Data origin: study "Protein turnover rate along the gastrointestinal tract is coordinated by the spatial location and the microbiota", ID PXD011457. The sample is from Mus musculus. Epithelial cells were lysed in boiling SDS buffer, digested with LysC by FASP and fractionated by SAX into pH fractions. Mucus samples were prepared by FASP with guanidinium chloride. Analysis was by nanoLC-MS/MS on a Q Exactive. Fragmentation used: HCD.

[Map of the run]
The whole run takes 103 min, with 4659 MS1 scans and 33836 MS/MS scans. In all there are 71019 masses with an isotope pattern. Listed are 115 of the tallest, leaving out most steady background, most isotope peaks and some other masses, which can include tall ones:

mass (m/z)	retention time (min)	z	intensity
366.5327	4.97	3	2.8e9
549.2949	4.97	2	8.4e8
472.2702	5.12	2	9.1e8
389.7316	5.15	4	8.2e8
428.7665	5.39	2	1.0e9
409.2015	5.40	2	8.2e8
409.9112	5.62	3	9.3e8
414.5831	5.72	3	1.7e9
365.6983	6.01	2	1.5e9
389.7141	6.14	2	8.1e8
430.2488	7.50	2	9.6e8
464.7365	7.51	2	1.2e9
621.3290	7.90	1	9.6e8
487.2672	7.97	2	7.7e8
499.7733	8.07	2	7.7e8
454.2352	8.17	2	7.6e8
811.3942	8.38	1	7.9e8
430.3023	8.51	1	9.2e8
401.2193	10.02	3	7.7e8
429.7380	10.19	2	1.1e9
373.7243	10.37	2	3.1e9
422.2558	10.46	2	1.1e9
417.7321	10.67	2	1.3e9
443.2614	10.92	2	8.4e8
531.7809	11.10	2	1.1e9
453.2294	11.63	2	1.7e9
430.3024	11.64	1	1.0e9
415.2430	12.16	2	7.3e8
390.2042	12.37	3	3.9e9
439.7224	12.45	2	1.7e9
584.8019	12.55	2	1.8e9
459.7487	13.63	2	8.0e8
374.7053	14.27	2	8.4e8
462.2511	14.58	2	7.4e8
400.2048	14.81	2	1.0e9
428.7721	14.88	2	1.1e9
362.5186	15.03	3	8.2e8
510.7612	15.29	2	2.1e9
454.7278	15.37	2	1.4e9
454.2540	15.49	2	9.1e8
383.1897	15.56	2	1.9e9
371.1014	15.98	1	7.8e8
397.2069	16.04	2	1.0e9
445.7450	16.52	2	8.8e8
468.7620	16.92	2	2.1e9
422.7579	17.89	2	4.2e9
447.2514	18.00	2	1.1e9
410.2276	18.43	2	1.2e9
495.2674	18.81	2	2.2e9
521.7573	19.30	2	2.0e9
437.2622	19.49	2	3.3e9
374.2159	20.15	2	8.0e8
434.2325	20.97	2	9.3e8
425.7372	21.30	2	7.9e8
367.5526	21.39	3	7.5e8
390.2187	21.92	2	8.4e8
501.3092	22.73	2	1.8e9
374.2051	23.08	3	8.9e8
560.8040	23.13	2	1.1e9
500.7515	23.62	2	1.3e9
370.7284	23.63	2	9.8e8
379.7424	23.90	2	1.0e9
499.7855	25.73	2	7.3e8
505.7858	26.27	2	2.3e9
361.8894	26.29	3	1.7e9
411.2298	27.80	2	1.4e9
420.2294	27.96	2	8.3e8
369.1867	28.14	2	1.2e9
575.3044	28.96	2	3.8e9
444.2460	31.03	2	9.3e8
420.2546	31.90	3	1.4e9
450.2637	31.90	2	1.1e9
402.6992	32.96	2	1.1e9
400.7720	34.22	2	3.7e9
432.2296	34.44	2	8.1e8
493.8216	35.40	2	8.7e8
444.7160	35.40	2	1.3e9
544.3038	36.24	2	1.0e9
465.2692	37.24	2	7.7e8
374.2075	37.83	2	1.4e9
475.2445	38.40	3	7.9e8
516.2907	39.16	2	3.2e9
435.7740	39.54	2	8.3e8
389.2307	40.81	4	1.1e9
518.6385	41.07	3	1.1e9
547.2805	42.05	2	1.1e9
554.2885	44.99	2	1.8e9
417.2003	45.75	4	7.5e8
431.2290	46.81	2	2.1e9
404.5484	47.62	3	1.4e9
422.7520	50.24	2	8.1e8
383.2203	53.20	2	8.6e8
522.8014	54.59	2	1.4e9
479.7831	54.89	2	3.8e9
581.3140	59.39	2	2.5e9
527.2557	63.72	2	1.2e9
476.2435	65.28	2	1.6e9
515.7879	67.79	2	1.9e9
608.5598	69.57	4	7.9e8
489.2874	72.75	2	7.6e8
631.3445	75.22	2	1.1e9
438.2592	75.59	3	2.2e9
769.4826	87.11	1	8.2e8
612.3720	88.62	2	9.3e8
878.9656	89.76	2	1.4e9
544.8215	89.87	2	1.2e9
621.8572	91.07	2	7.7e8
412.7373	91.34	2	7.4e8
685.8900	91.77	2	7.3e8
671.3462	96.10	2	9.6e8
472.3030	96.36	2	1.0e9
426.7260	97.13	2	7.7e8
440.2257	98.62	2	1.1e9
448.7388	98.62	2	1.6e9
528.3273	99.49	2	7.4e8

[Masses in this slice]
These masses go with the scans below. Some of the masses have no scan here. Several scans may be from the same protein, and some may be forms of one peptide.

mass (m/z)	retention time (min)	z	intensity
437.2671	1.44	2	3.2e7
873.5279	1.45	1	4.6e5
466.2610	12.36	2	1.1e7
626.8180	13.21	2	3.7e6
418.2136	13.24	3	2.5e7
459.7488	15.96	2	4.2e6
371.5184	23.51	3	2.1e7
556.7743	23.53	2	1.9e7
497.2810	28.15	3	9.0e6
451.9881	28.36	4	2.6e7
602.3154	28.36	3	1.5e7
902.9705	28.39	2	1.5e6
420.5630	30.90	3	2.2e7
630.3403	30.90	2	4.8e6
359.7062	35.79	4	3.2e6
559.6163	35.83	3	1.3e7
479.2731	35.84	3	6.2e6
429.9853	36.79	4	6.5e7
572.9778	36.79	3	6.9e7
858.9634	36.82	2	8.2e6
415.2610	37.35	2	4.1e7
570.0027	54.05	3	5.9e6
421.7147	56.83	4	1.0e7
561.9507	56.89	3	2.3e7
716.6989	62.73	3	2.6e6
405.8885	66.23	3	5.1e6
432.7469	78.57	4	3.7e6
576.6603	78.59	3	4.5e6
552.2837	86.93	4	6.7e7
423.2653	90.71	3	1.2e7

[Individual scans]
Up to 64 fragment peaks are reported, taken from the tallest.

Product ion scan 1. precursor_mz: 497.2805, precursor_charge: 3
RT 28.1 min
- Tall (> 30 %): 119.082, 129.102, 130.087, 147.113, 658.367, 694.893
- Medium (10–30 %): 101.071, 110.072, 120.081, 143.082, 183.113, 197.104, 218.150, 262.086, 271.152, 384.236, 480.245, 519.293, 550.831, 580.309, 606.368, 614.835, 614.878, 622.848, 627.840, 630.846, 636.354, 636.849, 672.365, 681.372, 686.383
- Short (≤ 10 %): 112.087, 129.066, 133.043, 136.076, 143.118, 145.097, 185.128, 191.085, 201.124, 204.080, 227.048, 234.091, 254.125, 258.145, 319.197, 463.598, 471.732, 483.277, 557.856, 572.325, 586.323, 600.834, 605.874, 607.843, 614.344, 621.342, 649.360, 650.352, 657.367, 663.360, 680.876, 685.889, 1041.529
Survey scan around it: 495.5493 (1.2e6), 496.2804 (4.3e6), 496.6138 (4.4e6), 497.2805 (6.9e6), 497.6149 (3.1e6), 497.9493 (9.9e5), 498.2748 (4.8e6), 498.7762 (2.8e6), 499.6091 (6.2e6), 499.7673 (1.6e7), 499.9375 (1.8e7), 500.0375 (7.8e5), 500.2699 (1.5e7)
Proposed peptide: TC(+57.02)NSARIRVLTAK [near certain]
From: Lipoma-preferred partner homolog (Lpp, Q8BFW7)
Ions assigned:
m/z 112.087: immonium R-NH3
m/z 129.102: y1-H2O
m/z 130.087: y1-NH3
m/z 133.043: immonium C(cam)
m/z 147.113: y1
m/z 201.124: y2-NH3
m/z 218.150: y2
m/z 234.091: a2
m/z 262.086: b2
m/z 319.197: y3
m/z 463.598: y12³⁺
m/z 471.732: b8-NH3²⁺
m/z 480.245: b8²⁺
m/z 557.856: y10²⁺
m/z 586.323: b10²⁺
m/z 605.874: y11-H2O²⁺
m/z 606.368: y11-NH3²⁺
m/z 614.878: y11²⁺
m/z 627.840: b11-H2O²⁺
m/z 636.849: b11²⁺
m/z 663.360: b12-H2O²⁺
m/z 672.365: b12²⁺
m/z 685.889: y12-H2O²⁺
m/z 686.383: y12-NH3²⁺
m/z 694.893: y12²⁺
m/z 1041.529: b9-NH3

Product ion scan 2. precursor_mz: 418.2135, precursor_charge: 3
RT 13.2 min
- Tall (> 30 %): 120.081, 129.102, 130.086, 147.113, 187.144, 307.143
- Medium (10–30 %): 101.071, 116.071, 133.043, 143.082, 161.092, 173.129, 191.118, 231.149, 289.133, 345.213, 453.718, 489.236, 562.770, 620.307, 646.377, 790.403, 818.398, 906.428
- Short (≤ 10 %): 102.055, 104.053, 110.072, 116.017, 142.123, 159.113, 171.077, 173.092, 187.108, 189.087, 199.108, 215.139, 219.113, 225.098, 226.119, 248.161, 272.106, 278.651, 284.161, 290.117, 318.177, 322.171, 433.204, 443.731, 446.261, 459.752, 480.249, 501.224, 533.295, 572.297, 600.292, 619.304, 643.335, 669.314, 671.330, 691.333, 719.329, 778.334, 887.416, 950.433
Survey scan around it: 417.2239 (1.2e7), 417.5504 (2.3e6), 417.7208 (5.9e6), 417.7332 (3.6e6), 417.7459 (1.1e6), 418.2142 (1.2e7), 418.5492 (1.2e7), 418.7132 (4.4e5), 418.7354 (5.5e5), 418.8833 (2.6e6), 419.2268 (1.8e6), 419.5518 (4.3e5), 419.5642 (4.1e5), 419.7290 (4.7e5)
Proposed peptide: KFAPRC(+57.02)SVC(+57.02)K [near certain]
From: Lipoma-preferred partner homolog (Lpp, Q8BFW7)
Ions assigned:
m/z 120.081: immonium F
m/z 129.102: y1-H2O
m/z 130.086: y1-NH3
m/z 133.043: immonium C(cam)
m/z 147.113: y1
m/z 289.133: y2-H2O
m/z 290.117: y2-NH3
m/z 307.143: y2
m/z 453.718: y7²⁺
m/z 489.236: y8²⁺
m/z 501.224: internal PRC(+57.02)S
m/z 562.770: y9²⁺
m/z 600.292: internal PRC(+57.02)SV
m/z 906.428: y7
Probably co-isolated: STLSTPTK (2+), giving b2 189.087, y2 248.161, y3 345.213, y4 446.261, y5 533.295, y6 646.377

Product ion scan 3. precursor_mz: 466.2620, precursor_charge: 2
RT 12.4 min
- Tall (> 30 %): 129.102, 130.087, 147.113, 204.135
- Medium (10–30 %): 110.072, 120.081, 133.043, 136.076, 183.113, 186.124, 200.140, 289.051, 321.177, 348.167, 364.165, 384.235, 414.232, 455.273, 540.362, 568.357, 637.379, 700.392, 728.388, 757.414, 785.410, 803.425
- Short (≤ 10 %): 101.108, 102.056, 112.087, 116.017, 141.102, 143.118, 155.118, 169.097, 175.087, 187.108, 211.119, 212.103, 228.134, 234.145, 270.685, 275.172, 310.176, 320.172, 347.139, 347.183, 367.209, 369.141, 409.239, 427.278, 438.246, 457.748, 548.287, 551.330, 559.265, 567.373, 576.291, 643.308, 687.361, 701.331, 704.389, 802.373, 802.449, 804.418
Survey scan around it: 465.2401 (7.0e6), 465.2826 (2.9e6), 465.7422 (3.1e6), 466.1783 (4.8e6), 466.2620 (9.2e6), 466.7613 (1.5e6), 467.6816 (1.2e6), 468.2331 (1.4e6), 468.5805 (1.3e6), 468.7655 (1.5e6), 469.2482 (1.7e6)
Proposed peptide: NIRAIC(+57.02)GK [near certain]
From: Angiogenin-4 (Ang4, Q3TMQ6)
Ions assigned:
m/z 101.108: immonium K
m/z 112.087: immonium R-NH3
m/z 129.102: y1-H2O
m/z 130.087: y1-NH3
m/z 133.043: immonium C(cam)
m/z 147.113: y1
m/z 186.124: y2-H2O
m/z 187.108: y2-NH3
m/z 200.140: a2
m/z 204.135: y2
m/z 228.134: b2
m/z 347.139: y3-NH3
m/z 364.165: y3
m/z 367.209: b3-NH3
m/z 384.235: b3
m/z 409.239: y7²⁺
m/z 427.278: a4
m/z 438.246: b4-NH3
m/z 455.273: b4
m/z 457.748: p-NH3²⁺
m/z 540.362: a5
m/z 548.287: y5
m/z 551.330: b5-NH3
m/z 568.357: b5
m/z 687.361: y6-NH3
m/z 700.392: a6
m/z 704.389: y6
m/z 728.388: b6
m/z 757.414: a7
m/z 785.410: b7

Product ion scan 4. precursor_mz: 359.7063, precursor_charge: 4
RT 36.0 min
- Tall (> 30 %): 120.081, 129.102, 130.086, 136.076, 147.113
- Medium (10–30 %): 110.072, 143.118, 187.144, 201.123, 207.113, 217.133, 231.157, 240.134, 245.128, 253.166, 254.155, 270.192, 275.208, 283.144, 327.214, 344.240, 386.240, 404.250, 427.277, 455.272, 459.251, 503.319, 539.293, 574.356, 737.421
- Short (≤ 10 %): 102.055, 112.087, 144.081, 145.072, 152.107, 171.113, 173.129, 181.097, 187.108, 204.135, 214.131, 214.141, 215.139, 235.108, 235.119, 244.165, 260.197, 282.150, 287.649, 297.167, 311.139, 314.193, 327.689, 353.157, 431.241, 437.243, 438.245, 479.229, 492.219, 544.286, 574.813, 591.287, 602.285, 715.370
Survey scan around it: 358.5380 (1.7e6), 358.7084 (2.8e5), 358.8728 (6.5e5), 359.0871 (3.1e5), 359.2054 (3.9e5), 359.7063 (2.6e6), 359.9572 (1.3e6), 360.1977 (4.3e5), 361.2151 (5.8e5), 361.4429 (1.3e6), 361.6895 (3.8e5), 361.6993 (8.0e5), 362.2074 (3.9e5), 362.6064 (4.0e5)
Proposed peptide: LRGQPFYAVEKK [near certain]
From: Lipoma-preferred partner homolog (Lpp, Q8BFW7)
Ions assigned:
m/z 102.055: immonium E
m/z 112.087: immonium R-NH3
m/z 120.081: immonium F
m/z 129.102: y1-H2O
m/z 130.086: y1-NH3
m/z 136.076: immonium Y
m/z 143.118: internal AV-CO
m/z 147.113: y1
m/z 171.113: internal AV
m/z 207.113: internal YA-CO
m/z 214.131: internal RG
m/z 217.133: internal PF-CO
m/z 235.108: internal YA
m/z 245.128: internal PF
m/z 253.166: b2-NH3
m/z 270.192: b2
m/z 275.208: y2
m/z 283.144: internal FY-CO
m/z 311.139: internal FY
m/z 327.214: b3
m/z 386.240: y3-H2O
m/z 404.250: y3
m/z 427.277: a4
m/z 438.245: b4-NH3
m/z 455.272: b4
m/z 479.229: internal PFYA
m/z 503.319: y4
m/z 574.356: y5
m/z 574.813: y10-H2O²⁺
m/z 737.421: y6

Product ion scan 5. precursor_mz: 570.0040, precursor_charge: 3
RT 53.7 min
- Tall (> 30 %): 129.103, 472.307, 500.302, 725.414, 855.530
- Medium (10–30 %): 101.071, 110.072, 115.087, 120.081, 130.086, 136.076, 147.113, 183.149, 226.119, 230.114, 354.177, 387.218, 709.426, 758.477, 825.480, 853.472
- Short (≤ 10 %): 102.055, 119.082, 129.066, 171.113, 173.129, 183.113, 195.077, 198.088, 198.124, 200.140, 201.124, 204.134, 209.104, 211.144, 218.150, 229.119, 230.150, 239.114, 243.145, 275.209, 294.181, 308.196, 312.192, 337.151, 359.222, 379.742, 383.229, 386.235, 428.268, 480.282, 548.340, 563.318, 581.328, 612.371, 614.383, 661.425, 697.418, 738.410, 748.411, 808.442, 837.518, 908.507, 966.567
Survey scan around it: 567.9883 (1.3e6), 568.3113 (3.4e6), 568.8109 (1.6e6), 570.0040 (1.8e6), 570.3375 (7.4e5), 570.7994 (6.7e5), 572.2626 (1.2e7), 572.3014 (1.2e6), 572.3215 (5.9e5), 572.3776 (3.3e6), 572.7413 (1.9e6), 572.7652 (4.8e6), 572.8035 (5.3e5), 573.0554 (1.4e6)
Proposed peptide: RMVIPQQPPLTATKK [near certain]
From: Lipoma-preferred partner homolog (Lpp, Q8BFW7)
Ions assigned:
m/z 101.071: immonium Q
m/z 129.103: y1-H2O
m/z 130.086: y1-NH3
m/z 147.113: y1
m/z 183.149: internal IP-CO
m/z 198.124: internal PQ-CO
m/z 211.144: internal IP
m/z 226.119: internal PQ
m/z 230.150: internal TK
m/z 275.209: y2
m/z 294.181: internal PLT-H2O
m/z 308.196: internal PPL
m/z 312.192: internal PLT
m/z 354.177: internal PQQ
m/z 359.222: a3
m/z 379.742: y7²⁺
m/z 383.229: internal PLTA
m/z 387.218: b3
m/z 428.268: y8²⁺
m/z 472.307: a4
m/z 480.282: internal PPLTA
m/z 500.302: b4
m/z 548.340: y5
m/z 581.328: internal PPLTAT
m/z 612.371: internal PLTATK
m/z 661.425: y6
m/z 697.418: a6
m/z 725.414: b6
m/z 758.477: y7
m/z 825.480: a7
m/z 837.518: y8-H2O
m/z 853.472: b7
m/z 855.530: y8
m/z 966.567: y9-NH3

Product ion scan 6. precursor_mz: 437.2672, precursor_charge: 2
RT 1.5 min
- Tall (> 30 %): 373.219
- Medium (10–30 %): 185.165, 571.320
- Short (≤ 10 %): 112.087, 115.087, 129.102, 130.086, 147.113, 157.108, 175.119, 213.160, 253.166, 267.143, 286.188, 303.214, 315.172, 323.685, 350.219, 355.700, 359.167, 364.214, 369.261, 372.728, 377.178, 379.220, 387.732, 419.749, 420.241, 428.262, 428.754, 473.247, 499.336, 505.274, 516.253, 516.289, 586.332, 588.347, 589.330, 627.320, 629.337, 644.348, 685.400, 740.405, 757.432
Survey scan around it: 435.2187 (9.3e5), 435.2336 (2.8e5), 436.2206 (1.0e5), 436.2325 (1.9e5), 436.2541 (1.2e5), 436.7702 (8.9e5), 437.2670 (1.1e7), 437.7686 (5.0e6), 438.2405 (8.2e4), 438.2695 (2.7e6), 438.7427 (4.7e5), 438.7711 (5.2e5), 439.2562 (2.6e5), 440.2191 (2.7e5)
Proposed peptide: VIRSDRK [near certain]
From: Sarcoplasmic/endoplasmic reticulum calcium ATPase 3 (Atp2a3, Q64518)
Ions assigned:
m/z 112.087: immonium R-NH3
m/z 129.102: y1-H2O
m/z 130.086: y1-NH3
m/z 147.113: y1
m/z 185.165: a2
m/z 213.160: b2
m/z 286.188: y2-NH3
m/z 303.214: y2
m/z 355.700: b6-NH3²⁺
m/z 359.167: internal RSD
m/z 364.214: b6²⁺
m/z 369.261: b3
m/z 379.220: y6-NH3²⁺
m/z 387.732: y6²⁺
m/z 428.262: p-H2O²⁺
m/z 428.754: p-NH3²⁺
m/z 505.274: y4
m/z 571.320: b5
m/z 644.348: y5-NH3
m/z 757.432: y6-NH3

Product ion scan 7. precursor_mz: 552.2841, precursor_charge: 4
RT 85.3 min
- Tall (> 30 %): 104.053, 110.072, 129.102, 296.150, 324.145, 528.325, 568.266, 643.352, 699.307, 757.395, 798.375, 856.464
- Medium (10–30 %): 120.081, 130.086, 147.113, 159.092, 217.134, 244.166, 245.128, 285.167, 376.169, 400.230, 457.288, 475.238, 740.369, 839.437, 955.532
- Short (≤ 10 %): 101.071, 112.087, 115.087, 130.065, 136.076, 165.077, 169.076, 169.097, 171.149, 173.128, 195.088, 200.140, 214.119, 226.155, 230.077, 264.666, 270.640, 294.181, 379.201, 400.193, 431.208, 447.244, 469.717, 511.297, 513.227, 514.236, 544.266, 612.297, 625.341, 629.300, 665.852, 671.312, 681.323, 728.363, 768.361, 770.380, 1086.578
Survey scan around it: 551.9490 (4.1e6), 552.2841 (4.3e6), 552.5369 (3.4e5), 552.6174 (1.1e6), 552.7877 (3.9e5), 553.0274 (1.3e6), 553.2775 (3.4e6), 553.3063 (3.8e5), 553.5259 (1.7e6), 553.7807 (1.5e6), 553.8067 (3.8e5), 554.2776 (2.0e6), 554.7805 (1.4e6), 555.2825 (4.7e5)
Proposed peptide: RC(+57.02)VQHQEVKPYTMALAFK [very likely]
From: 5-formyltetrahydrofolate cyclo-ligase (Mthfs, Q9D110)
Ions assigned:
m/z 101.071: immonium Q
m/z 104.053: immonium M
m/z 110.072: immonium H
m/z 112.087: immonium R-NH3
m/z 120.081: immonium F
m/z 129.102: y1-H2O
m/z 130.086: y1-NH3
m/z 136.076: immonium Y
m/z 147.113: y1
m/z 294.181: y2
m/z 469.717: b7²⁺
m/z 544.266: b4
m/z 681.323: b5
Probably co-isolated: HWPFMVVNDAGRPK (3+), giving y2 244.166, b2 324.145, y4 457.288, y5 528.325, b4 568.266, y6 643.352, b5 699.307, y7 757.395, b6 798.375, y8 856.464, y9 955.532, y10 1086.578

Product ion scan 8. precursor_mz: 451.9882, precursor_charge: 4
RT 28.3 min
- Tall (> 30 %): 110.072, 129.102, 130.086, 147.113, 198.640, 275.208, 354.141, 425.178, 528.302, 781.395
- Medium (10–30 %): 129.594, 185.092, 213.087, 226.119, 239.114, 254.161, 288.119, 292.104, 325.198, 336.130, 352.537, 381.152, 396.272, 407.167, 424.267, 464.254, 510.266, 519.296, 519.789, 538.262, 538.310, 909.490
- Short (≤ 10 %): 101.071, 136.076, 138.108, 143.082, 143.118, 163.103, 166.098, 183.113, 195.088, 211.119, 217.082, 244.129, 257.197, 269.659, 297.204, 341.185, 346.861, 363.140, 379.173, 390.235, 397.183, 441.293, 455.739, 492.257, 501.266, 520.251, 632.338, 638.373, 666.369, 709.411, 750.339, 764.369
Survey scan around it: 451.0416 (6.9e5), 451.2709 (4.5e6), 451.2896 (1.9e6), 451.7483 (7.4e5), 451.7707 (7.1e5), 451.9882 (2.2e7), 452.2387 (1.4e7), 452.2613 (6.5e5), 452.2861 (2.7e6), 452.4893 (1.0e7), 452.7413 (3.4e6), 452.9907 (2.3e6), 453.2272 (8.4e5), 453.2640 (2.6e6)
Proposed peptide: HTDAIPDPRAVNQDKK [near certain]
From: Sarcoplasmic/endoplasmic reticulum calcium ATPase 3 (Atp2a3, Q64518)
Ions assigned:
m/z 101.071: immonium Q
m/z 110.072: immonium H
m/z 129.102: y1-H2O
m/z 129.594: y2-NH3²⁺
m/z 130.086: y1-NH3
m/z 138.108: y2²⁺
m/z 147.113: y1
m/z 185.092: internal PD-CO
m/z 211.119: a2
m/z 213.087: internal PD
m/z 217.082: internal TD
m/z 239.114: b2
m/z 244.129: internal DK
m/z 254.161: internal PR
m/z 257.197: y2-H2O
m/z 275.208: y2
m/z 288.119: internal TDA
m/z 325.198: internal PRA
m/z 336.130: b3-H2O
m/z 352.537: y9³⁺
m/z 354.141: b3
m/z 390.235: y3
m/z 397.183: a4
m/z 407.167: b4-H2O
m/z 424.267: internal PRAV
m/z 425.178: b4
m/z 501.266: y4-NH3
m/z 510.266: a5
m/z 519.296: y9-H2O²⁺
m/z 519.789: y9-NH3²⁺
m/z 520.251: b5-H2O
m/z 528.302: y9²⁺
m/z 538.262: b5
m/z 538.310: internal PRAVN
m/z 632.338: y5
m/z 666.369: internal PRAVNQ
m/z 750.339: b7

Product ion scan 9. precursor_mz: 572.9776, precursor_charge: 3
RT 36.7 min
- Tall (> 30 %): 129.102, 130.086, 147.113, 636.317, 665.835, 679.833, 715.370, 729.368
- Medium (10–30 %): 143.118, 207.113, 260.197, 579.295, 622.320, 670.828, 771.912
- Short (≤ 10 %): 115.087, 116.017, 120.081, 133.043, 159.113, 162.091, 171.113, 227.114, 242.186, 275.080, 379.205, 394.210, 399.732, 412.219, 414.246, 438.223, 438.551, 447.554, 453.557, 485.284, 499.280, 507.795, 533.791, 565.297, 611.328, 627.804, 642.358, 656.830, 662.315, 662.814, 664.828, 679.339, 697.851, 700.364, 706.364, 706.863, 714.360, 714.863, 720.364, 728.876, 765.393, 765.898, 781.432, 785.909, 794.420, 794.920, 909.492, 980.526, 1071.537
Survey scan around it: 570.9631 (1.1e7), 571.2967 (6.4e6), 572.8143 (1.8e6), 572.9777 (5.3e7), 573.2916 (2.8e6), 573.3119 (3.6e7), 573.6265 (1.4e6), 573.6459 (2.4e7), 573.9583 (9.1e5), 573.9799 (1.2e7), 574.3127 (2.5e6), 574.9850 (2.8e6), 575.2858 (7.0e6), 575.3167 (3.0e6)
Proposed peptide: GLSRVERAGAC(+57.02)NSVIK [near certain]
From: Sarcoplasmic/endoplasmic reticulum calcium ATPase 3 (Atp2a3, Q64518)
Ions assigned:
m/z 129.102: y1-H2O
m/z 130.086: y1-NH3
m/z 133.043: immonium C(cam)
m/z 143.118: a2
m/z 147.113: y1
m/z 171.113: b2
m/z 242.186: y2-H2O
m/z 260.197: y2
m/z 275.080: internal C(+57.02)N
m/z 399.732: b7²⁺
m/z 414.246: b4
m/z 499.280: b10²⁺
m/z 579.295: b11²⁺
m/z 627.804: b12-NH3²⁺
m/z 636.317: b12²⁺
m/z 642.358: b6
m/z 670.828: b13-H2O²⁺
m/z 679.833: b13²⁺
m/z 720.364: y6
m/z 729.368: b14²⁺
m/z 765.393: y14-NH3²⁺
m/z 765.898: y14-NH3²⁺ M+1
m/z 781.432: b7-NH3
m/z 785.909: b15²⁺
m/z 909.492: b9-NH3
m/z 980.526: b10-NH3

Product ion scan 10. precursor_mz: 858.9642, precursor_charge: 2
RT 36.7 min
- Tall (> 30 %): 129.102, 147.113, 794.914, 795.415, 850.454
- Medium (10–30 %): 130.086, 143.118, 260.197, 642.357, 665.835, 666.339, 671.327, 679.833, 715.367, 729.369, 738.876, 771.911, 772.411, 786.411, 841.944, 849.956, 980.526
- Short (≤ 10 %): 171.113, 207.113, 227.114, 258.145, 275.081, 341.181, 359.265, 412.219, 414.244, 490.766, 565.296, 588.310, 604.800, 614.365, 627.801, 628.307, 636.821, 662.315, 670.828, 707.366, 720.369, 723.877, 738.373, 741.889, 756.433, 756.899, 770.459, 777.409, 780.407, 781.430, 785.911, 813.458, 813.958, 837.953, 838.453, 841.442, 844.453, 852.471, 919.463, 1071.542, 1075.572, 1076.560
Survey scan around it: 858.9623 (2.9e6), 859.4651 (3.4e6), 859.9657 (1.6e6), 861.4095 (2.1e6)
Same neutral mass as scan 9, at another charge and at about the same time. Shared peaks include that scan's b4, b6, b13²⁺, b14²⁺, b15²⁺, y1, y2 and y6.
Proposed peptide: GLSRVERAGAC(+57.02)NSVIK [near certain]
From: Sarcoplasmic/endoplasmic reticulum calcium ATPase 3 (Atp2a3, Q64518)
Ions assigned:
m/z 129.102: y1-H2O
m/z 130.086: y1-NH3
m/z 143.118: a2
m/z 147.113: y1
m/z 171.113: b2
m/z 258.145: b3
m/z 260.197: y2
m/z 359.265: y3
m/z 414.244: b4
m/z 490.766: b10-NH3²⁺
m/z 614.365: a6
m/z 627.801: b12-NH3²⁺
m/z 628.307: b12-NH3²⁺ M+1
m/z 642.357: b6
m/z 670.828: b13-H2O²⁺
m/z 671.327: b13-NH3²⁺
m/z 679.833: b13²⁺
m/z 720.369: y6
m/z 729.369: b14²⁺
m/z 781.430: b7-NH3
m/z 785.911: b15²⁺
m/z 786.411: b15²⁺ M+1
m/z 849.956: p-H2O²⁺
m/z 850.454: p-NH3²⁺
m/z 852.471: b8-NH3
m/z 919.463: y9
m/z 980.526: b10-NH3
m/z 1075.572: y10

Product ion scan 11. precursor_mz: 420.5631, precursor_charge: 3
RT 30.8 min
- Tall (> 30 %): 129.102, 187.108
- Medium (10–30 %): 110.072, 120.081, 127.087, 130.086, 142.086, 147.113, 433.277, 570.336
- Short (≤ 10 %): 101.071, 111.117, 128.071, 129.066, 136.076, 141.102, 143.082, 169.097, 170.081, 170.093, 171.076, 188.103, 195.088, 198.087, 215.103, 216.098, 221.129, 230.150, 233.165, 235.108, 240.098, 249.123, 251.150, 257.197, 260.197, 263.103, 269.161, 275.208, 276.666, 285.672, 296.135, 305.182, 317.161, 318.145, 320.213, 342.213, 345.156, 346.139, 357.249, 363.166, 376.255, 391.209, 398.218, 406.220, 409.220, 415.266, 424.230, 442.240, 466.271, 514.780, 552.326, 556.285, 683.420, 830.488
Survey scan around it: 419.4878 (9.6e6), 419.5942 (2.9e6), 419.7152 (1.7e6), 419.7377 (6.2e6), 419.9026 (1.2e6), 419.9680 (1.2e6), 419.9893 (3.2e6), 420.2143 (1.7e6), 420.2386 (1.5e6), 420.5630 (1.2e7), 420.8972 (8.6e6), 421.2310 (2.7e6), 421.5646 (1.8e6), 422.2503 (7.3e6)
Proposed peptide: DVNTFIHGTKK [near certain]
From: Angiogenin-4 (Ang4, Q3TMQ6)
Ions assigned:
m/z 110.072: immonium H
m/z 120.081: immonium F
m/z 129.102: y1-H2O
m/z 130.086: y1-NH3
m/z 147.113: y1
m/z 187.108: a2
m/z 188.103: internal NT-CO
m/z 195.088: internal HG
m/z 198.087: internal NT-H2O
m/z 215.103: b2
m/z 216.098: internal NT
m/z 221.129: internal TF-CO
m/z 230.150: internal TK
m/z 249.123: internal TF
m/z 251.150: internal IH
m/z 257.197: y2-H2O
m/z 275.208: y2
m/z 276.666: y5-H2O²⁺
m/z 285.672: y5²⁺
m/z 296.135: internal HGT
m/z 342.213: y6²⁺
m/z 345.156: internal NTF-H2O
m/z 363.166: internal NTF
m/z 376.255: y3
m/z 398.218: internal FIH
m/z 409.220: internal IHGT
m/z 415.266: y4-H2O
m/z 424.230: internal HGTK
m/z 433.277: y4
m/z 466.271: y8²⁺
m/z 514.780: y9-NH3²⁺
m/z 552.326: y5-H2O
m/z 570.336: y5
m/z 683.420: y6
m/z 830.488: y7

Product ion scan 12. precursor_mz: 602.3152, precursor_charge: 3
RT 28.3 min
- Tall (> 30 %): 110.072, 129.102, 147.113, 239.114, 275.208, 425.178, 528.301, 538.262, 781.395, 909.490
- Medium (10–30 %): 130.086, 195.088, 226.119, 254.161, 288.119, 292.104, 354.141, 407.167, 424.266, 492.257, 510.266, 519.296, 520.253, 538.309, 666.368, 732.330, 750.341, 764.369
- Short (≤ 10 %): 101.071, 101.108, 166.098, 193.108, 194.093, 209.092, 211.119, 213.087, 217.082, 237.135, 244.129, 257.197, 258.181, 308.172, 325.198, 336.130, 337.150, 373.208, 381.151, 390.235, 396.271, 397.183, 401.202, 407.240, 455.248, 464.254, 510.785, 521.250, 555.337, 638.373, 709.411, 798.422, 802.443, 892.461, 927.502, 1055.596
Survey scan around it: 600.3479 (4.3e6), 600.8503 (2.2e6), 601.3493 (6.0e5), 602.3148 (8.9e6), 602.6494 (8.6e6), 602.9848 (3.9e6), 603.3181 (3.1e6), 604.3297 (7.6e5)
The same neutral mass as scan 8, at another charge and at about the same time. Recurring here: scan 8's b3, b4, b5, b7, y1, y2, y3 and y9²⁺.
Proposed peptide: HTDAIPDPRAVNQDKK [near certain]
From: Sarcoplasmic/endoplasmic reticulum calcium ATPase 3 (Atp2a3, Q64518)
Ions assigned:
m/z 101.071: immonium Q
m/z 101.108: immonium K
m/z 110.072: immonium H
m/z 129.102: y1-H2O
m/z 130.086: y1-NH3
m/z 147.113: y1
m/z 211.119: a2
m/z 213.087: internal PD
m/z 217.082: internal TD
m/z 239.114: b2
m/z 244.129: internal DK
m/z 254.161: internal PR
m/z 257.197: y2-H2O
m/z 258.181: y2-NH3
m/z 275.208: y2
m/z 288.119: internal TDA
m/z 325.198: internal PRA
m/z 336.130: b3-H2O
m/z 354.141: b3
m/z 373.208: y3-NH3
m/z 390.235: y3
m/z 397.183: a4
m/z 401.202: internal TDAI
m/z 407.167: b4-H2O
m/z 424.266: internal PRAV
m/z 425.178: b4
m/z 510.266: a5
m/z 519.296: y9-H2O²⁺
m/z 520.253: b5-H2O
m/z 528.301: y9²⁺
m/z 538.262: b5
m/z 538.309: internal PRAVN
m/z 666.368: internal PRAVNQ
m/z 732.330: b7-H2O
m/z 750.341: b7
m/z 802.443: y7
m/z 1055.596: y9

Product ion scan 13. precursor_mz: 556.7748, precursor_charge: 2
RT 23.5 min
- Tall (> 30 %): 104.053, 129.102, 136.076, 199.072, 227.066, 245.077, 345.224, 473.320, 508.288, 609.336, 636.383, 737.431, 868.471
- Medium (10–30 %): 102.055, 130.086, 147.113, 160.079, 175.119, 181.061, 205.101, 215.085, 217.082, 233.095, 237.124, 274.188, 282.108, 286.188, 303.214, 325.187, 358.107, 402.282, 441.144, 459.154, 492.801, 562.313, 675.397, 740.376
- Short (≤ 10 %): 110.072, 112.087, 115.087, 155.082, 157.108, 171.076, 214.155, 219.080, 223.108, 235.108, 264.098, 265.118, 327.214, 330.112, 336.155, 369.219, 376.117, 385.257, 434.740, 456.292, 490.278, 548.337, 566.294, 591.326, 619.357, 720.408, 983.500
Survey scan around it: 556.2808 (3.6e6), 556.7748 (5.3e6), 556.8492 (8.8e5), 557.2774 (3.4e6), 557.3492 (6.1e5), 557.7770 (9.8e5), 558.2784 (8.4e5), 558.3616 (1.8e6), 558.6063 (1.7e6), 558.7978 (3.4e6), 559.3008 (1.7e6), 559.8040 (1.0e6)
Proposed peptide: EDMTYAVRK [near certain]
From: Serine/arginine-rich splicing factor 1 (Srsf1, Q6PDM2)
Ions assigned:
m/z 102.055: a1
m/z 104.053: immonium M
m/z 112.087: immonium R-NH3
m/z 129.102: y1-H2O
m/z 130.086: y1-NH3
m/z 136.076: immonium Y
m/z 147.113: y1
m/z 205.101: internal MT-CO
m/z 215.085: internal MT-H2O
m/z 217.082: a2
m/z 227.066: b2-H2O
m/z 233.095: internal MT
m/z 235.108: internal YA
m/z 237.124: internal TY-CO
m/z 245.077: b2
m/z 265.118: internal TY
m/z 286.188: y2-NH3
m/z 303.214: y2
m/z 327.214: internal AVR
m/z 336.155: internal TYA
m/z 358.107: b3-H2O
m/z 369.219: y6²⁺
m/z 376.117: b3
m/z 385.257: y3-NH3
m/z 402.282: y3
m/z 434.740: y7²⁺
m/z 456.292: y4-NH3
m/z 459.154: b4-H2O
m/z 473.320: y4
m/z 490.278: internal YAVR
m/z 619.357: y5-NH3
m/z 636.383: y5
m/z 720.408: y6-NH3
m/z 737.431: y6
m/z 868.471: y7
m/z 983.500: y8

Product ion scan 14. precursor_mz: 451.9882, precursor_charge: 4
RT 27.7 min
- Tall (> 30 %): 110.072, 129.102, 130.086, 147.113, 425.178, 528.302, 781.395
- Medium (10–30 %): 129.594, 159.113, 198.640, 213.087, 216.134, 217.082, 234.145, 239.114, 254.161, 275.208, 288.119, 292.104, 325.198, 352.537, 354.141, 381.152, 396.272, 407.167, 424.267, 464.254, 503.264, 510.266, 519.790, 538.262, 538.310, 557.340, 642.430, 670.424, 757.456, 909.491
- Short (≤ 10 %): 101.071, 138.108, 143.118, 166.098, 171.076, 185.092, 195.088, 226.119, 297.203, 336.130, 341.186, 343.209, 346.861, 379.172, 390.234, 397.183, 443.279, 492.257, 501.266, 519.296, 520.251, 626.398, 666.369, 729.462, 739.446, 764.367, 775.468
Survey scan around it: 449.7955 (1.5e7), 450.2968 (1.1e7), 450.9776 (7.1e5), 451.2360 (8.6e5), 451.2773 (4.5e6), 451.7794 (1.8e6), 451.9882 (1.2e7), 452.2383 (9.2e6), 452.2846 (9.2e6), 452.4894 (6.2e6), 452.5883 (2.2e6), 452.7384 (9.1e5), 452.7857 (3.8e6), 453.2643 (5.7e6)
Same precursor as scan 8. The peaks in common include that scan's b4, b5, y1, y2, y2²⁺, y3, y9²⁺ and y9³⁺.
Proposed peptide: HTDAIPDPRAVNQDKK [near certain]
From: Sarcoplasmic/endoplasmic reticulum calcium ATPase 3 (Atp2a3, Q64518)
Ions assigned:
m/z 101.071: immonium Q
m/z 110.072: immonium H
m/z 129.102: y1-H2O
m/z 129.594: y2-NH3²⁺
m/z 130.086: y1-NH3
m/z 138.108: y2²⁺
m/z 147.113: y1
m/z 185.092: internal PD-CO
m/z 213.087: internal PD
m/z 217.082: internal TD
m/z 239.114: b2
m/z 254.161: internal PR
m/z 275.208: y2
m/z 288.119: internal TDA
m/z 325.198: internal PRA
m/z 336.130: b3-H2O
m/z 352.537: y9³⁺
m/z 354.141: b3
m/z 390.234: y3
m/z 397.183: a4
m/z 407.167: b4-H2O
m/z 424.267: internal PRAV
m/z 425.178: b4
m/z 501.266: y4-NH3
m/z 510.266: a5
m/z 519.296: y9-H2O²⁺
m/z 519.790: y9-NH3²⁺
m/z 520.251: b5-H2O
m/z 528.302: y9²⁺
m/z 538.262: b5
m/z 538.310: internal PRAVN
m/z 666.369: internal PRAVNQ

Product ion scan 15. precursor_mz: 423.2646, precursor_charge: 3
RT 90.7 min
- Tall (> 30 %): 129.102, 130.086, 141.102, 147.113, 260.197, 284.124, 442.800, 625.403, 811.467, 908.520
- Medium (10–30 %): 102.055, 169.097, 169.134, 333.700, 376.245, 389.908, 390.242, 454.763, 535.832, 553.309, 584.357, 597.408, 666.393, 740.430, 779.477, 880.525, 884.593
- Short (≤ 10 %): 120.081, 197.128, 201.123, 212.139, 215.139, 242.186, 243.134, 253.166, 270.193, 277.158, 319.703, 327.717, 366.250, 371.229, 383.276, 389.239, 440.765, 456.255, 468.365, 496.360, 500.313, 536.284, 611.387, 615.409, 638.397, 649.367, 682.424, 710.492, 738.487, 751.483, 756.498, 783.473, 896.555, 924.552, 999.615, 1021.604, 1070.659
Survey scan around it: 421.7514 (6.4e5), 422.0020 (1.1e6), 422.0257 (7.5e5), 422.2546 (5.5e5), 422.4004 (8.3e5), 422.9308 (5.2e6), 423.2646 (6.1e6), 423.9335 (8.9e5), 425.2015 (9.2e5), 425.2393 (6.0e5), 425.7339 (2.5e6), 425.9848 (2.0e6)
Proposed peptide: VPADLRLIEIK picked at isotope +1 [near certain]
From: Sarcoplasmic/endoplasmic reticulum calcium ATPase 3 (Atp2a3, Q64518)
Ions assigned:
m/z 102.055: immonium E
m/z 129.102: y1-H2O
m/z 130.086: y1-NH3
m/z 147.113: y1
m/z 169.134: a2
m/z 197.128: b2
m/z 242.186: y2-H2O
m/z 260.197: y2
m/z 284.124: internal PAD
m/z 371.229: y3-H2O
m/z 383.276: internal LRL
m/z 389.239: y3
m/z 389.908: y10³⁺
m/z 390.242: y10³⁺ M+1
m/z 442.800: y7²⁺
m/z 456.255: internal ADLR
m/z 496.360: internal LRLI
m/z 500.313: y8²⁺
m/z 535.832: y9²⁺
m/z 553.309: internal PADLR
m/z 584.357: y10²⁺
m/z 615.409: y5
m/z 666.393: internal PADLRL
m/z 884.593: y7
m/z 999.615: y8
m/z 1070.659: y9

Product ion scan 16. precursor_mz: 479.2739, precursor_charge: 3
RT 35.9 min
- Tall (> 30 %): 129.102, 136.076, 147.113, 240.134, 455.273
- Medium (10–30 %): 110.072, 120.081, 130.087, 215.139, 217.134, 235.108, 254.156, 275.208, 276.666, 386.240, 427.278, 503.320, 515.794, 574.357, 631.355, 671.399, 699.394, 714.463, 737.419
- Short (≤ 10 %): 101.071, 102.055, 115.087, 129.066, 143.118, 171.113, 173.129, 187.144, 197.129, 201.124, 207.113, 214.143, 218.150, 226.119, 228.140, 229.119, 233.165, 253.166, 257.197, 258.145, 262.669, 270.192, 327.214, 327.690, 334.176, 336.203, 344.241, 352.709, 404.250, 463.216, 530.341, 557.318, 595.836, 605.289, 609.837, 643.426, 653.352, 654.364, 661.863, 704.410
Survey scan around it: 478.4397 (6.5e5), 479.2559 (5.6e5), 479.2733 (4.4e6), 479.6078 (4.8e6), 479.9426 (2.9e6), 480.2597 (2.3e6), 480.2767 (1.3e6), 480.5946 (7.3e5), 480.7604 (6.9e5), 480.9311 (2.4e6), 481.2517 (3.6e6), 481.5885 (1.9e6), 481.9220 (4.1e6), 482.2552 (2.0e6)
The same neutral mass as scan 4, in a different charge state and at about the same time. Recurring here: that scan's b3, b4, y1, y2, y3, y4, y5 and y6.
Proposed peptide: LRGQPFYAVEKK [near certain]
From: Lipoma-preferred partner homolog (Lpp, Q8BFW7)
Ions assigned:
m/z 101.071: immonium Q
m/z 102.055: immonium E
m/z 120.081: immonium F
m/z 129.102: y1-H2O
m/z 130.087: y1-NH3
m/z 136.076: immonium Y
m/z 143.118: internal AV-CO
m/z 147.113: y1
m/z 171.113: internal AV
m/z 201.124: internal VE-CO
m/z 207.113: internal YA-CO
m/z 226.119: internal QP
m/z 228.140: b4²⁺
m/z 229.119: internal VE
m/z 235.108: internal YA
m/z 240.134: internal EK-H2O
m/z 253.166: b2-NH3
m/z 257.197: y2-H2O
m/z 258.145: internal EK
m/z 270.192: b2
m/z 275.208: y2
m/z 276.666: b5²⁺
m/z 327.214: b3
m/z 334.176: internal YAV
m/z 386.240: y3-H2O
m/z 404.250: y3
m/z 427.278: a4
m/z 455.273: b4
m/z 463.216: internal YAVE
m/z 503.320: y4
m/z 574.357: y5
m/z 653.352: y11-NH3²⁺
m/z 661.863: y11²⁺
m/z 671.399: a6
m/z 699.394: b6
m/z 737.419: y6

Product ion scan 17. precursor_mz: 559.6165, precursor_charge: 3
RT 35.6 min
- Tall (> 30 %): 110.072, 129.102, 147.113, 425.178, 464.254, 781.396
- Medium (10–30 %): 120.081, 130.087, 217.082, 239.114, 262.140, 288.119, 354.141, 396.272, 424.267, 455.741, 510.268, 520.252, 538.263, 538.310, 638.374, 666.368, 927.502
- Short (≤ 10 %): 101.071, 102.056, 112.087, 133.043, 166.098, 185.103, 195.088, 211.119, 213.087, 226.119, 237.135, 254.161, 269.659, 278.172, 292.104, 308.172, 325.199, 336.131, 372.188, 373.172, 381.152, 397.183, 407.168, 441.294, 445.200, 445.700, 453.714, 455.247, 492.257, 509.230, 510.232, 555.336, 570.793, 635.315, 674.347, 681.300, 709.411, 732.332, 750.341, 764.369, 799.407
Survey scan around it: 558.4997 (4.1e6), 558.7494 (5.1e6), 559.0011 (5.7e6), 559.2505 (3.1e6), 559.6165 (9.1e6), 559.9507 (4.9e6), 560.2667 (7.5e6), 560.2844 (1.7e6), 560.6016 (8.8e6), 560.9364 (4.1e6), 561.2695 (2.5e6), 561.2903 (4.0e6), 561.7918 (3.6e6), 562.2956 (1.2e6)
Relative to scan 8, this peptide measures about 128.10 Da lighter. The peaks in common include scan 8's b2, b3, b4, b5, b7 and y1. Shifted by that mass, divided by the ion's charge: that scan's y3 to 262.140 (y2 here), y9²⁺ to 464.254 (y8²⁺ here).
Proposed peptide: HTDAIPDPRAVNQDK [near certain]
From: Sarcoplasmic/endoplasmic reticulum calcium ATPase 3 (Atp2a3, Q64518)
Ions assigned:
m/z 101.071: immonium Q
m/z 110.072: immonium H
m/z 112.087: immonium R-NH3
m/z 129.102: y1-H2O
m/z 130.087: y1-NH3
m/z 147.113: y1
m/z 211.119: a2
m/z 213.087: internal PD
m/z 217.082: internal TD
m/z 239.114: b2
m/z 254.161: internal PR
m/z 262.140: y2
m/z 288.119: internal TDA
m/z 325.199: internal PRA
m/z 336.131: b3-H2O
m/z 354.141: b3
m/z 372.188: y3-H2O
m/z 373.172: y3-NH3
m/z 397.183: a4
m/z 407.168: b4-H2O
m/z 424.267: internal PRAV
m/z 425.178: b4
m/z 455.247: y8-H2O²⁺
m/z 455.741: y8-NH3²⁺
m/z 464.254: y8²⁺
m/z 510.268: a5
m/z 520.252: b5-H2O
m/z 538.263: b5
m/z 538.310: internal PRAVN
m/z 635.315: b6
m/z 666.368: internal PRAVNQ
m/z 674.347: y6
m/z 732.332: b7-H2O
m/z 750.341: b7
m/z 927.502: y8

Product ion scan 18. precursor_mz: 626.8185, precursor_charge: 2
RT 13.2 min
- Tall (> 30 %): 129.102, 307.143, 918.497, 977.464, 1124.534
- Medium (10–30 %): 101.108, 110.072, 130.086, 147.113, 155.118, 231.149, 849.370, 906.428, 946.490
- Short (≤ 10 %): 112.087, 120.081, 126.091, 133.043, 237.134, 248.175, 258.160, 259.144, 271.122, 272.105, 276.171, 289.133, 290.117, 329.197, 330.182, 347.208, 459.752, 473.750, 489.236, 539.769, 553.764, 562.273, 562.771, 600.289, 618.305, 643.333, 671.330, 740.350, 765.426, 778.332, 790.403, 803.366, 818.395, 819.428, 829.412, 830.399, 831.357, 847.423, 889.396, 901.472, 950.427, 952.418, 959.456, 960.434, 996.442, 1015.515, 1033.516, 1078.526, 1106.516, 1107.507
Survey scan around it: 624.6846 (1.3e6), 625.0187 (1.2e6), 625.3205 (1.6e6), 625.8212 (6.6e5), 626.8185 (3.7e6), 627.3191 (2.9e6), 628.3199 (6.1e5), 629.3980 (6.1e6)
Same neutral mass as scan 2, in a different charge state and at about the same time. Shared peaks include that scan's y1, y2, y7, y8²⁺ and y9²⁺.
Proposed peptide: KFAPRC(+57.02)SVC(+57.02)K [near certain]
From: Lipoma-preferred partner homolog (Lpp, Q8BFW7)
Ions assigned:
m/z 101.108: a1
m/z 112.087: immonium R-NH3
m/z 120.081: immonium F
m/z 129.102: y1-H2O
m/z 130.086: y1-NH3
m/z 133.043: immonium C(cam)
m/z 147.113: y1
m/z 248.175: a2
m/z 258.160: b2-H2O
m/z 259.144: b2-NH3
m/z 276.171: b2
m/z 289.133: y2-H2O
m/z 290.117: y2-NH3
m/z 307.143: y2
m/z 329.197: b3-H2O
m/z 330.182: b3-NH3
m/z 347.208: b3
m/z 473.750: b8²⁺
m/z 489.236: y8²⁺
m/z 553.764: b9²⁺
m/z 562.771: y9²⁺
m/z 600.289: internal PRC(+57.02)SV
m/z 618.305: p-NH3²⁺
m/z 819.428: a7
m/z 829.412: b7-H2O
m/z 830.399: b7-NH3
m/z 847.423: b7
m/z 889.396: y7-NH3
m/z 906.428: y7
m/z 918.497: a8
m/z 946.490: b8
m/z 959.456: y8-H2O
m/z 960.434: y8-NH3
m/z 977.464: y8
m/z 1078.526: a9
m/z 1106.516: b9
m/z 1107.507: y9-NH3
m/z 1124.534: y9

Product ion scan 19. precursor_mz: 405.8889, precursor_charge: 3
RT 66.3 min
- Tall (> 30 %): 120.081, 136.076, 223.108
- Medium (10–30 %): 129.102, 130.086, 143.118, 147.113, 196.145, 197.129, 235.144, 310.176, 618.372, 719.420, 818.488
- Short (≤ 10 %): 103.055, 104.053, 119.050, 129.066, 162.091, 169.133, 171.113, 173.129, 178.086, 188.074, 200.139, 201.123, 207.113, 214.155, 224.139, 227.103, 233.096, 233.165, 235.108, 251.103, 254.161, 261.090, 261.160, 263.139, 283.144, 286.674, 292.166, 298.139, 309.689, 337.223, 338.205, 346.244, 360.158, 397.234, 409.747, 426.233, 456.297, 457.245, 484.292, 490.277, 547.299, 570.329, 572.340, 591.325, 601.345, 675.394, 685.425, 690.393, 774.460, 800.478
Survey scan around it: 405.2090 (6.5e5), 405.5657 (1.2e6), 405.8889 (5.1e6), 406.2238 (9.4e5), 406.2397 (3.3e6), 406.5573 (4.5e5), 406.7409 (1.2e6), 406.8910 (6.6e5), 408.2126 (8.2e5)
Proposed peptide: FSYVTPRAFK [near certain]
From: Ubiquitin carboxyl-terminal hydrolase 15 (Usp15, Q8R5H1)
Ions assigned:
m/z 120.081: immonium F
m/z 129.102: y1-H2O
m/z 130.086: y1-NH3
m/z 136.076: immonium Y
m/z 147.113: y1
m/z 173.129: internal VT-CO
m/z 201.123: internal VT
m/z 207.113: a2
m/z 223.108: internal SY-CO
m/z 235.108: b2
m/z 235.144: internal YV-CO
m/z 251.103: internal SY
m/z 254.161: internal PR
m/z 263.139: internal YV
m/z 309.689: y5²⁺
m/z 409.747: y7²⁺
m/z 601.345: y5-NH3
m/z 618.372: y5
m/z 719.420: y6
m/z 800.478: y7-H2O
m/z 818.488: y7

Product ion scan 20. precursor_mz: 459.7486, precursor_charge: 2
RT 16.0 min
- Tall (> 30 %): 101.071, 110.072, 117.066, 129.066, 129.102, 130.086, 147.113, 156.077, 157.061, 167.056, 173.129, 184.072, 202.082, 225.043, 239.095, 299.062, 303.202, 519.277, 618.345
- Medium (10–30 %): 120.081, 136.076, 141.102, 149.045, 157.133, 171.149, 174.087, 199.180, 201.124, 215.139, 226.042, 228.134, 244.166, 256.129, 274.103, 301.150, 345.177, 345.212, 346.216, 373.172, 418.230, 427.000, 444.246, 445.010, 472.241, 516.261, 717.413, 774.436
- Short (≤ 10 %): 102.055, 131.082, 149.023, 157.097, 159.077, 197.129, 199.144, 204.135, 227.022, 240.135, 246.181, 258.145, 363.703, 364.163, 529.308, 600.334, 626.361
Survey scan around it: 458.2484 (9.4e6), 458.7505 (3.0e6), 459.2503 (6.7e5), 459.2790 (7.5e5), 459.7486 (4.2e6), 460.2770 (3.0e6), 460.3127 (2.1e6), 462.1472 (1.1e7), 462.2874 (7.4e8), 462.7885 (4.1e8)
Proposed peptide: (+57.02)-SGVVTDGVK [very likely]
From: Electron transfer flavoprotein subunit beta (Etfb, Q9DCW4)
Ions assigned:
m/z 117.066: a1
m/z 129.102: y1-H2O
m/z 130.086: y1-NH3
m/z 147.113: y1
m/z 174.087: a2
m/z 184.072: b2-H2O
m/z 202.082: b2
m/z 246.181: y2
m/z 274.103: internal TDG
m/z 301.150: b3
m/z 303.202: y3
m/z 373.172: internal VTDG
m/z 418.230: y4
m/z 519.277: y5
m/z 600.334: y6-H2O
m/z 618.345: y6
m/z 717.413: y7
m/z 774.436: y8

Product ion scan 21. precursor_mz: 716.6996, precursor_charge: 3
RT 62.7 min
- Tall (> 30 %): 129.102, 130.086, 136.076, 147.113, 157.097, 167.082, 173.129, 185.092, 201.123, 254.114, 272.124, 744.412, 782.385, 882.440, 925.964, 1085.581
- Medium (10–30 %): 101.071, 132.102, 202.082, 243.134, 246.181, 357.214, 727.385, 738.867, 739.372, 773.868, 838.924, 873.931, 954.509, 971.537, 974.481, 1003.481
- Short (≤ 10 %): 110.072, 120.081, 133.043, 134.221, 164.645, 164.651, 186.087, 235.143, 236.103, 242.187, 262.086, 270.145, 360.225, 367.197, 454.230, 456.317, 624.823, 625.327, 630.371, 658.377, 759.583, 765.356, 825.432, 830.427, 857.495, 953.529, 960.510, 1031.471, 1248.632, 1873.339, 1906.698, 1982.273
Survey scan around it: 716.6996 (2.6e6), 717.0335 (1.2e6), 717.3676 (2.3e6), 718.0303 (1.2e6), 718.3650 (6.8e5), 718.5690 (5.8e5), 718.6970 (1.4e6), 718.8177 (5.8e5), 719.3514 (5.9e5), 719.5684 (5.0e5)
Proposed peptide: ISPSSLSNNYNNINNRNVK [near certain]
From: Ubiquitin carboxyl-terminal hydrolase 15 (Usp15, Q8R5H1)
Ions assigned:
m/z 129.102: y1-H2O
m/z 130.086: y1-NH3
m/z 136.076: immonium Y
m/z 147.113: y1
m/z 157.097: internal SP-CO
m/z 167.082: internal SP-H2O
m/z 173.129: a2
m/z 185.092: internal SP
m/z 201.123: b2
m/z 202.082: internal SN
m/z 246.181: y2
m/z 254.114: internal SPS-H2O
m/z 272.124: internal SPS
m/z 360.225: y3
m/z 367.197: b4-H2O
m/z 454.230: b5-H2O
m/z 624.823: y10²⁺
m/z 625.327: y10²⁺ M+1
m/z 630.371: y5
m/z 727.385: y6-NH3
m/z 738.867: y12²⁺
m/z 739.372: y12²⁺ M+1
m/z 744.412: y6
m/z 773.868: y13-NH3²⁺
m/z 782.385: y13²⁺
m/z 838.924: y14²⁺
m/z 857.495: y7
m/z 873.931: y15-NH3²⁺
m/z 882.440: y15²⁺
m/z 925.964: y16²⁺
m/z 954.509: y8-NH3
m/z 971.537: y8
m/z 974.481: y17²⁺
m/z 1085.581: y9
m/z 1248.632: y10

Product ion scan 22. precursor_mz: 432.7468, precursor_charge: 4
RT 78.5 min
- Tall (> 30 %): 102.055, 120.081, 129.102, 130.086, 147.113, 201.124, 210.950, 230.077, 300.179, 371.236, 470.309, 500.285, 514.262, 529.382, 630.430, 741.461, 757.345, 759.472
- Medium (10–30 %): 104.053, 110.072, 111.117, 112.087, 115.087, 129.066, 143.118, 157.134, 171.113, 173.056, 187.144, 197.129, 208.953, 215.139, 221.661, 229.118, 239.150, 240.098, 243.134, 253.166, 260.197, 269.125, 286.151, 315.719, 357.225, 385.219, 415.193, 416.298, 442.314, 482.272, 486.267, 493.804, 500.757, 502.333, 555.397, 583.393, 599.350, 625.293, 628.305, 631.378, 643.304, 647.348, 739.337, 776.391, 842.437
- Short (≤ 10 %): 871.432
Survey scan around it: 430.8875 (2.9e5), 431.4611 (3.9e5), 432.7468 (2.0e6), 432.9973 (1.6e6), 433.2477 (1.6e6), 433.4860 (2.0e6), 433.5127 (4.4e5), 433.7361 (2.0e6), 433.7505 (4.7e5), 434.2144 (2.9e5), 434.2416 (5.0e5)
Proposed peptide: VEREIDGGLETLRLK [near certain]
From: Electron transfer flavoprotein subunit beta (Etfb, Q9DCW4)
Ions assigned:
m/z 102.055: immonium E
m/z 112.087: immonium R-NH3
m/z 129.102: y1-H2O
m/z 130.086: y1-NH3
m/z 147.113: y1
m/z 201.124: a2
m/z 229.118: b2
m/z 230.077: internal DGG
m/z 260.197: y2
m/z 315.719: y5²⁺
m/z 357.225: a3
m/z 371.236: y6-H2O²⁺
m/z 385.219: b3
m/z 415.193: internal ERE
m/z 416.298: y3
m/z 486.267: a4
m/z 493.804: y9²⁺
m/z 500.285: internal ETLR
m/z 514.262: b4
m/z 529.382: y4
m/z 599.350: y11-NH3²⁺
m/z 630.430: y5
m/z 741.461: y6-H2O
m/z 759.472: y6

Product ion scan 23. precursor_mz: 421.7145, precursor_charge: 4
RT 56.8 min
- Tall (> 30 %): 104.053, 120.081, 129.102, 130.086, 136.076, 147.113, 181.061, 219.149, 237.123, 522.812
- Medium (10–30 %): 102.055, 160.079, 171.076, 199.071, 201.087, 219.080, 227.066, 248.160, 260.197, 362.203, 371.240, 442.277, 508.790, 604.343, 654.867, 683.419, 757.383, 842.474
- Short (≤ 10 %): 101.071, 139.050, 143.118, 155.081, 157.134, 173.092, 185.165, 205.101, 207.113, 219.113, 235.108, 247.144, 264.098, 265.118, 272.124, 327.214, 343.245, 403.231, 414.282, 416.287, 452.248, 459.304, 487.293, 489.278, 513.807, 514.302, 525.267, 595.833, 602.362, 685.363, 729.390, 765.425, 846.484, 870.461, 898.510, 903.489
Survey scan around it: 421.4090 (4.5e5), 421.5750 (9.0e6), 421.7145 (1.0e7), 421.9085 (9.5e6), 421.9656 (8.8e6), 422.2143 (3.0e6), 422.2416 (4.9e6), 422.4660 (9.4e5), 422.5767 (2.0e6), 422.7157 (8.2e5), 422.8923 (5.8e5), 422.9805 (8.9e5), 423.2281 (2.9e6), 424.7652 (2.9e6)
Proposed peptide: EDMTYAVRKLDNTK [near certain]
From: Serine/arginine-rich splicing factor 1 (Srsf1, Q6PDM2)
Ions assigned:
m/z 102.055: a1
m/z 104.053: immonium M
m/z 129.102: y1-H2O
m/z 130.086: y1-NH3
m/z 136.076: immonium Y
m/z 147.113: y1
m/z 173.092: y3-NH3²⁺
m/z 227.066: b2-H2O
m/z 248.160: y2
m/z 327.214: internal AVR
m/z 362.203: y3
m/z 403.231: y10³⁺
m/z 487.293: y8²⁺
m/z 513.807: y9-H2O²⁺
m/z 514.302: y9-NH3²⁺
m/z 522.812: y9²⁺
m/z 595.833: y10-NH3²⁺
m/z 604.343: y10²⁺
m/z 654.867: y11²⁺
Probably co-isolated: RTIAQDYGVLK (3+), giving y2 260.197, b3 371.240, y4 416.287, b4 442.277, b6 685.363

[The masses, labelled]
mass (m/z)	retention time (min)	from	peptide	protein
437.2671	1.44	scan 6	VIRSDRK	Atp2a3
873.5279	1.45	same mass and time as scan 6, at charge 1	VIRSDRK	Atp2a3
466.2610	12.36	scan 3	NIRAIC(+57.02)GK	Ang4
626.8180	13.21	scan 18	KFAPRC(+57.02)SVC(+57.02)K	Lpp
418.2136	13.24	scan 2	KFAPRC(+57.02)SVC(+57.02)K	Lpp
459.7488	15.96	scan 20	(+57.02)-SGVVTDGVK	Etfb
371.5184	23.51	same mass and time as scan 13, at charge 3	EDMTYAVRK	Srsf1
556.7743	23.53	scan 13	EDMTYAVRK	Srsf1
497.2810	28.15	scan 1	TC(+57.02)NSARIRVLTAK	Lpp
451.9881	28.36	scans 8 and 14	HTDAIPDPRAVNQDKK	Atp2a3
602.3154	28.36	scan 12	HTDAIPDPRAVNQDKK	Atp2a3
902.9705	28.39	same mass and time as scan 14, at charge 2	HTDAIPDPRAVNQDKK	Atp2a3
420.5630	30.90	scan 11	DVNTFIHGTKK	Ang4
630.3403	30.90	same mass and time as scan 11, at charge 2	DVNTFIHGTKK	Ang4
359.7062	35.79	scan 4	LRGQPFYAVEKK	Lpp
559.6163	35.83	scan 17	HTDAIPDPRAVNQDK	Atp2a3
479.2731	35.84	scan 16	LRGQPFYAVEKK	Lpp
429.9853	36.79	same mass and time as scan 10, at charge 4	GLSRVERAGAC(+57.02)NSVIK	Atp2a3
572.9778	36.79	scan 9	GLSRVERAGAC(+57.02)NSVIK	Atp2a3
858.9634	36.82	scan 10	GLSRVERAGAC(+57.02)NSVIK	Atp2a3
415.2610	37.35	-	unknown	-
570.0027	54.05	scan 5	RMVIPQQPPLTATKK	Lpp
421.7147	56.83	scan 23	EDMTYAVRKLDNTK	Srsf1
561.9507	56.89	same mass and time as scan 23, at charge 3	EDMTYAVRKLDNTK	Srsf1
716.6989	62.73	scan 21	ISPSSLSNNYNNINNRNVK	Usp15
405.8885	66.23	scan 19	FSYVTPRAFK	Usp15
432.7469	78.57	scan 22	VEREIDGGLETLRLK	Etfb
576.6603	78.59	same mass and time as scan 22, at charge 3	VEREIDGGLETLRLK	Etfb
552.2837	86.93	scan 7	RC(+57.02)VQHQEVKPYTMALAFK	Mthfs
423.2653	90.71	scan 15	VPADLRLIEIK picked at isotope +1	Atp2a3

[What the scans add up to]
- Scans 1, 2, 4, 5, 16 and 18: 4 peptides of Lipoma-preferred partner homolog (Lpp, Q8BFW7). These scans cover residues 164-178, 452-463, 532-541 and 596-608 of its 613 residues.
- Scans 3 and 11: 2 peptides of Angiogenin-4 (Ang4, Q3TMQ6). These scans cover residues 64-82 of its 144 residues.
- Scans 6, 8, 9, 10, 12, 14, 15 and 17: 5 peptides of Sarcoplasmic/endoplasmic reticulum calcium ATPase 3 (Atp2a3, Q64518). These scans cover residues 129-135, 159-169, 190-205 and 461-476 of its 999 residues.
- Scans 13 and 23: 2 peptides of Serine/arginine-rich splicing factor 1 (Srsf1, Q6PDM2). These scans cover residues 166-179 of its 248 residues.
- Scans 19 and 21: 2 peptides of Ubiquitin carboxyl-terminal hydrolase 15 (Usp15, Q8R5H1). These scans cover residues 241-259 and 354-363 of its 981 residues.
- Scans 20 and 22: 2 peptides of Electron transfer flavoprotein subunit beta (Etfb, Q9DCW4). These scans cover residues 27-35 and 162-176 of its 255 residues.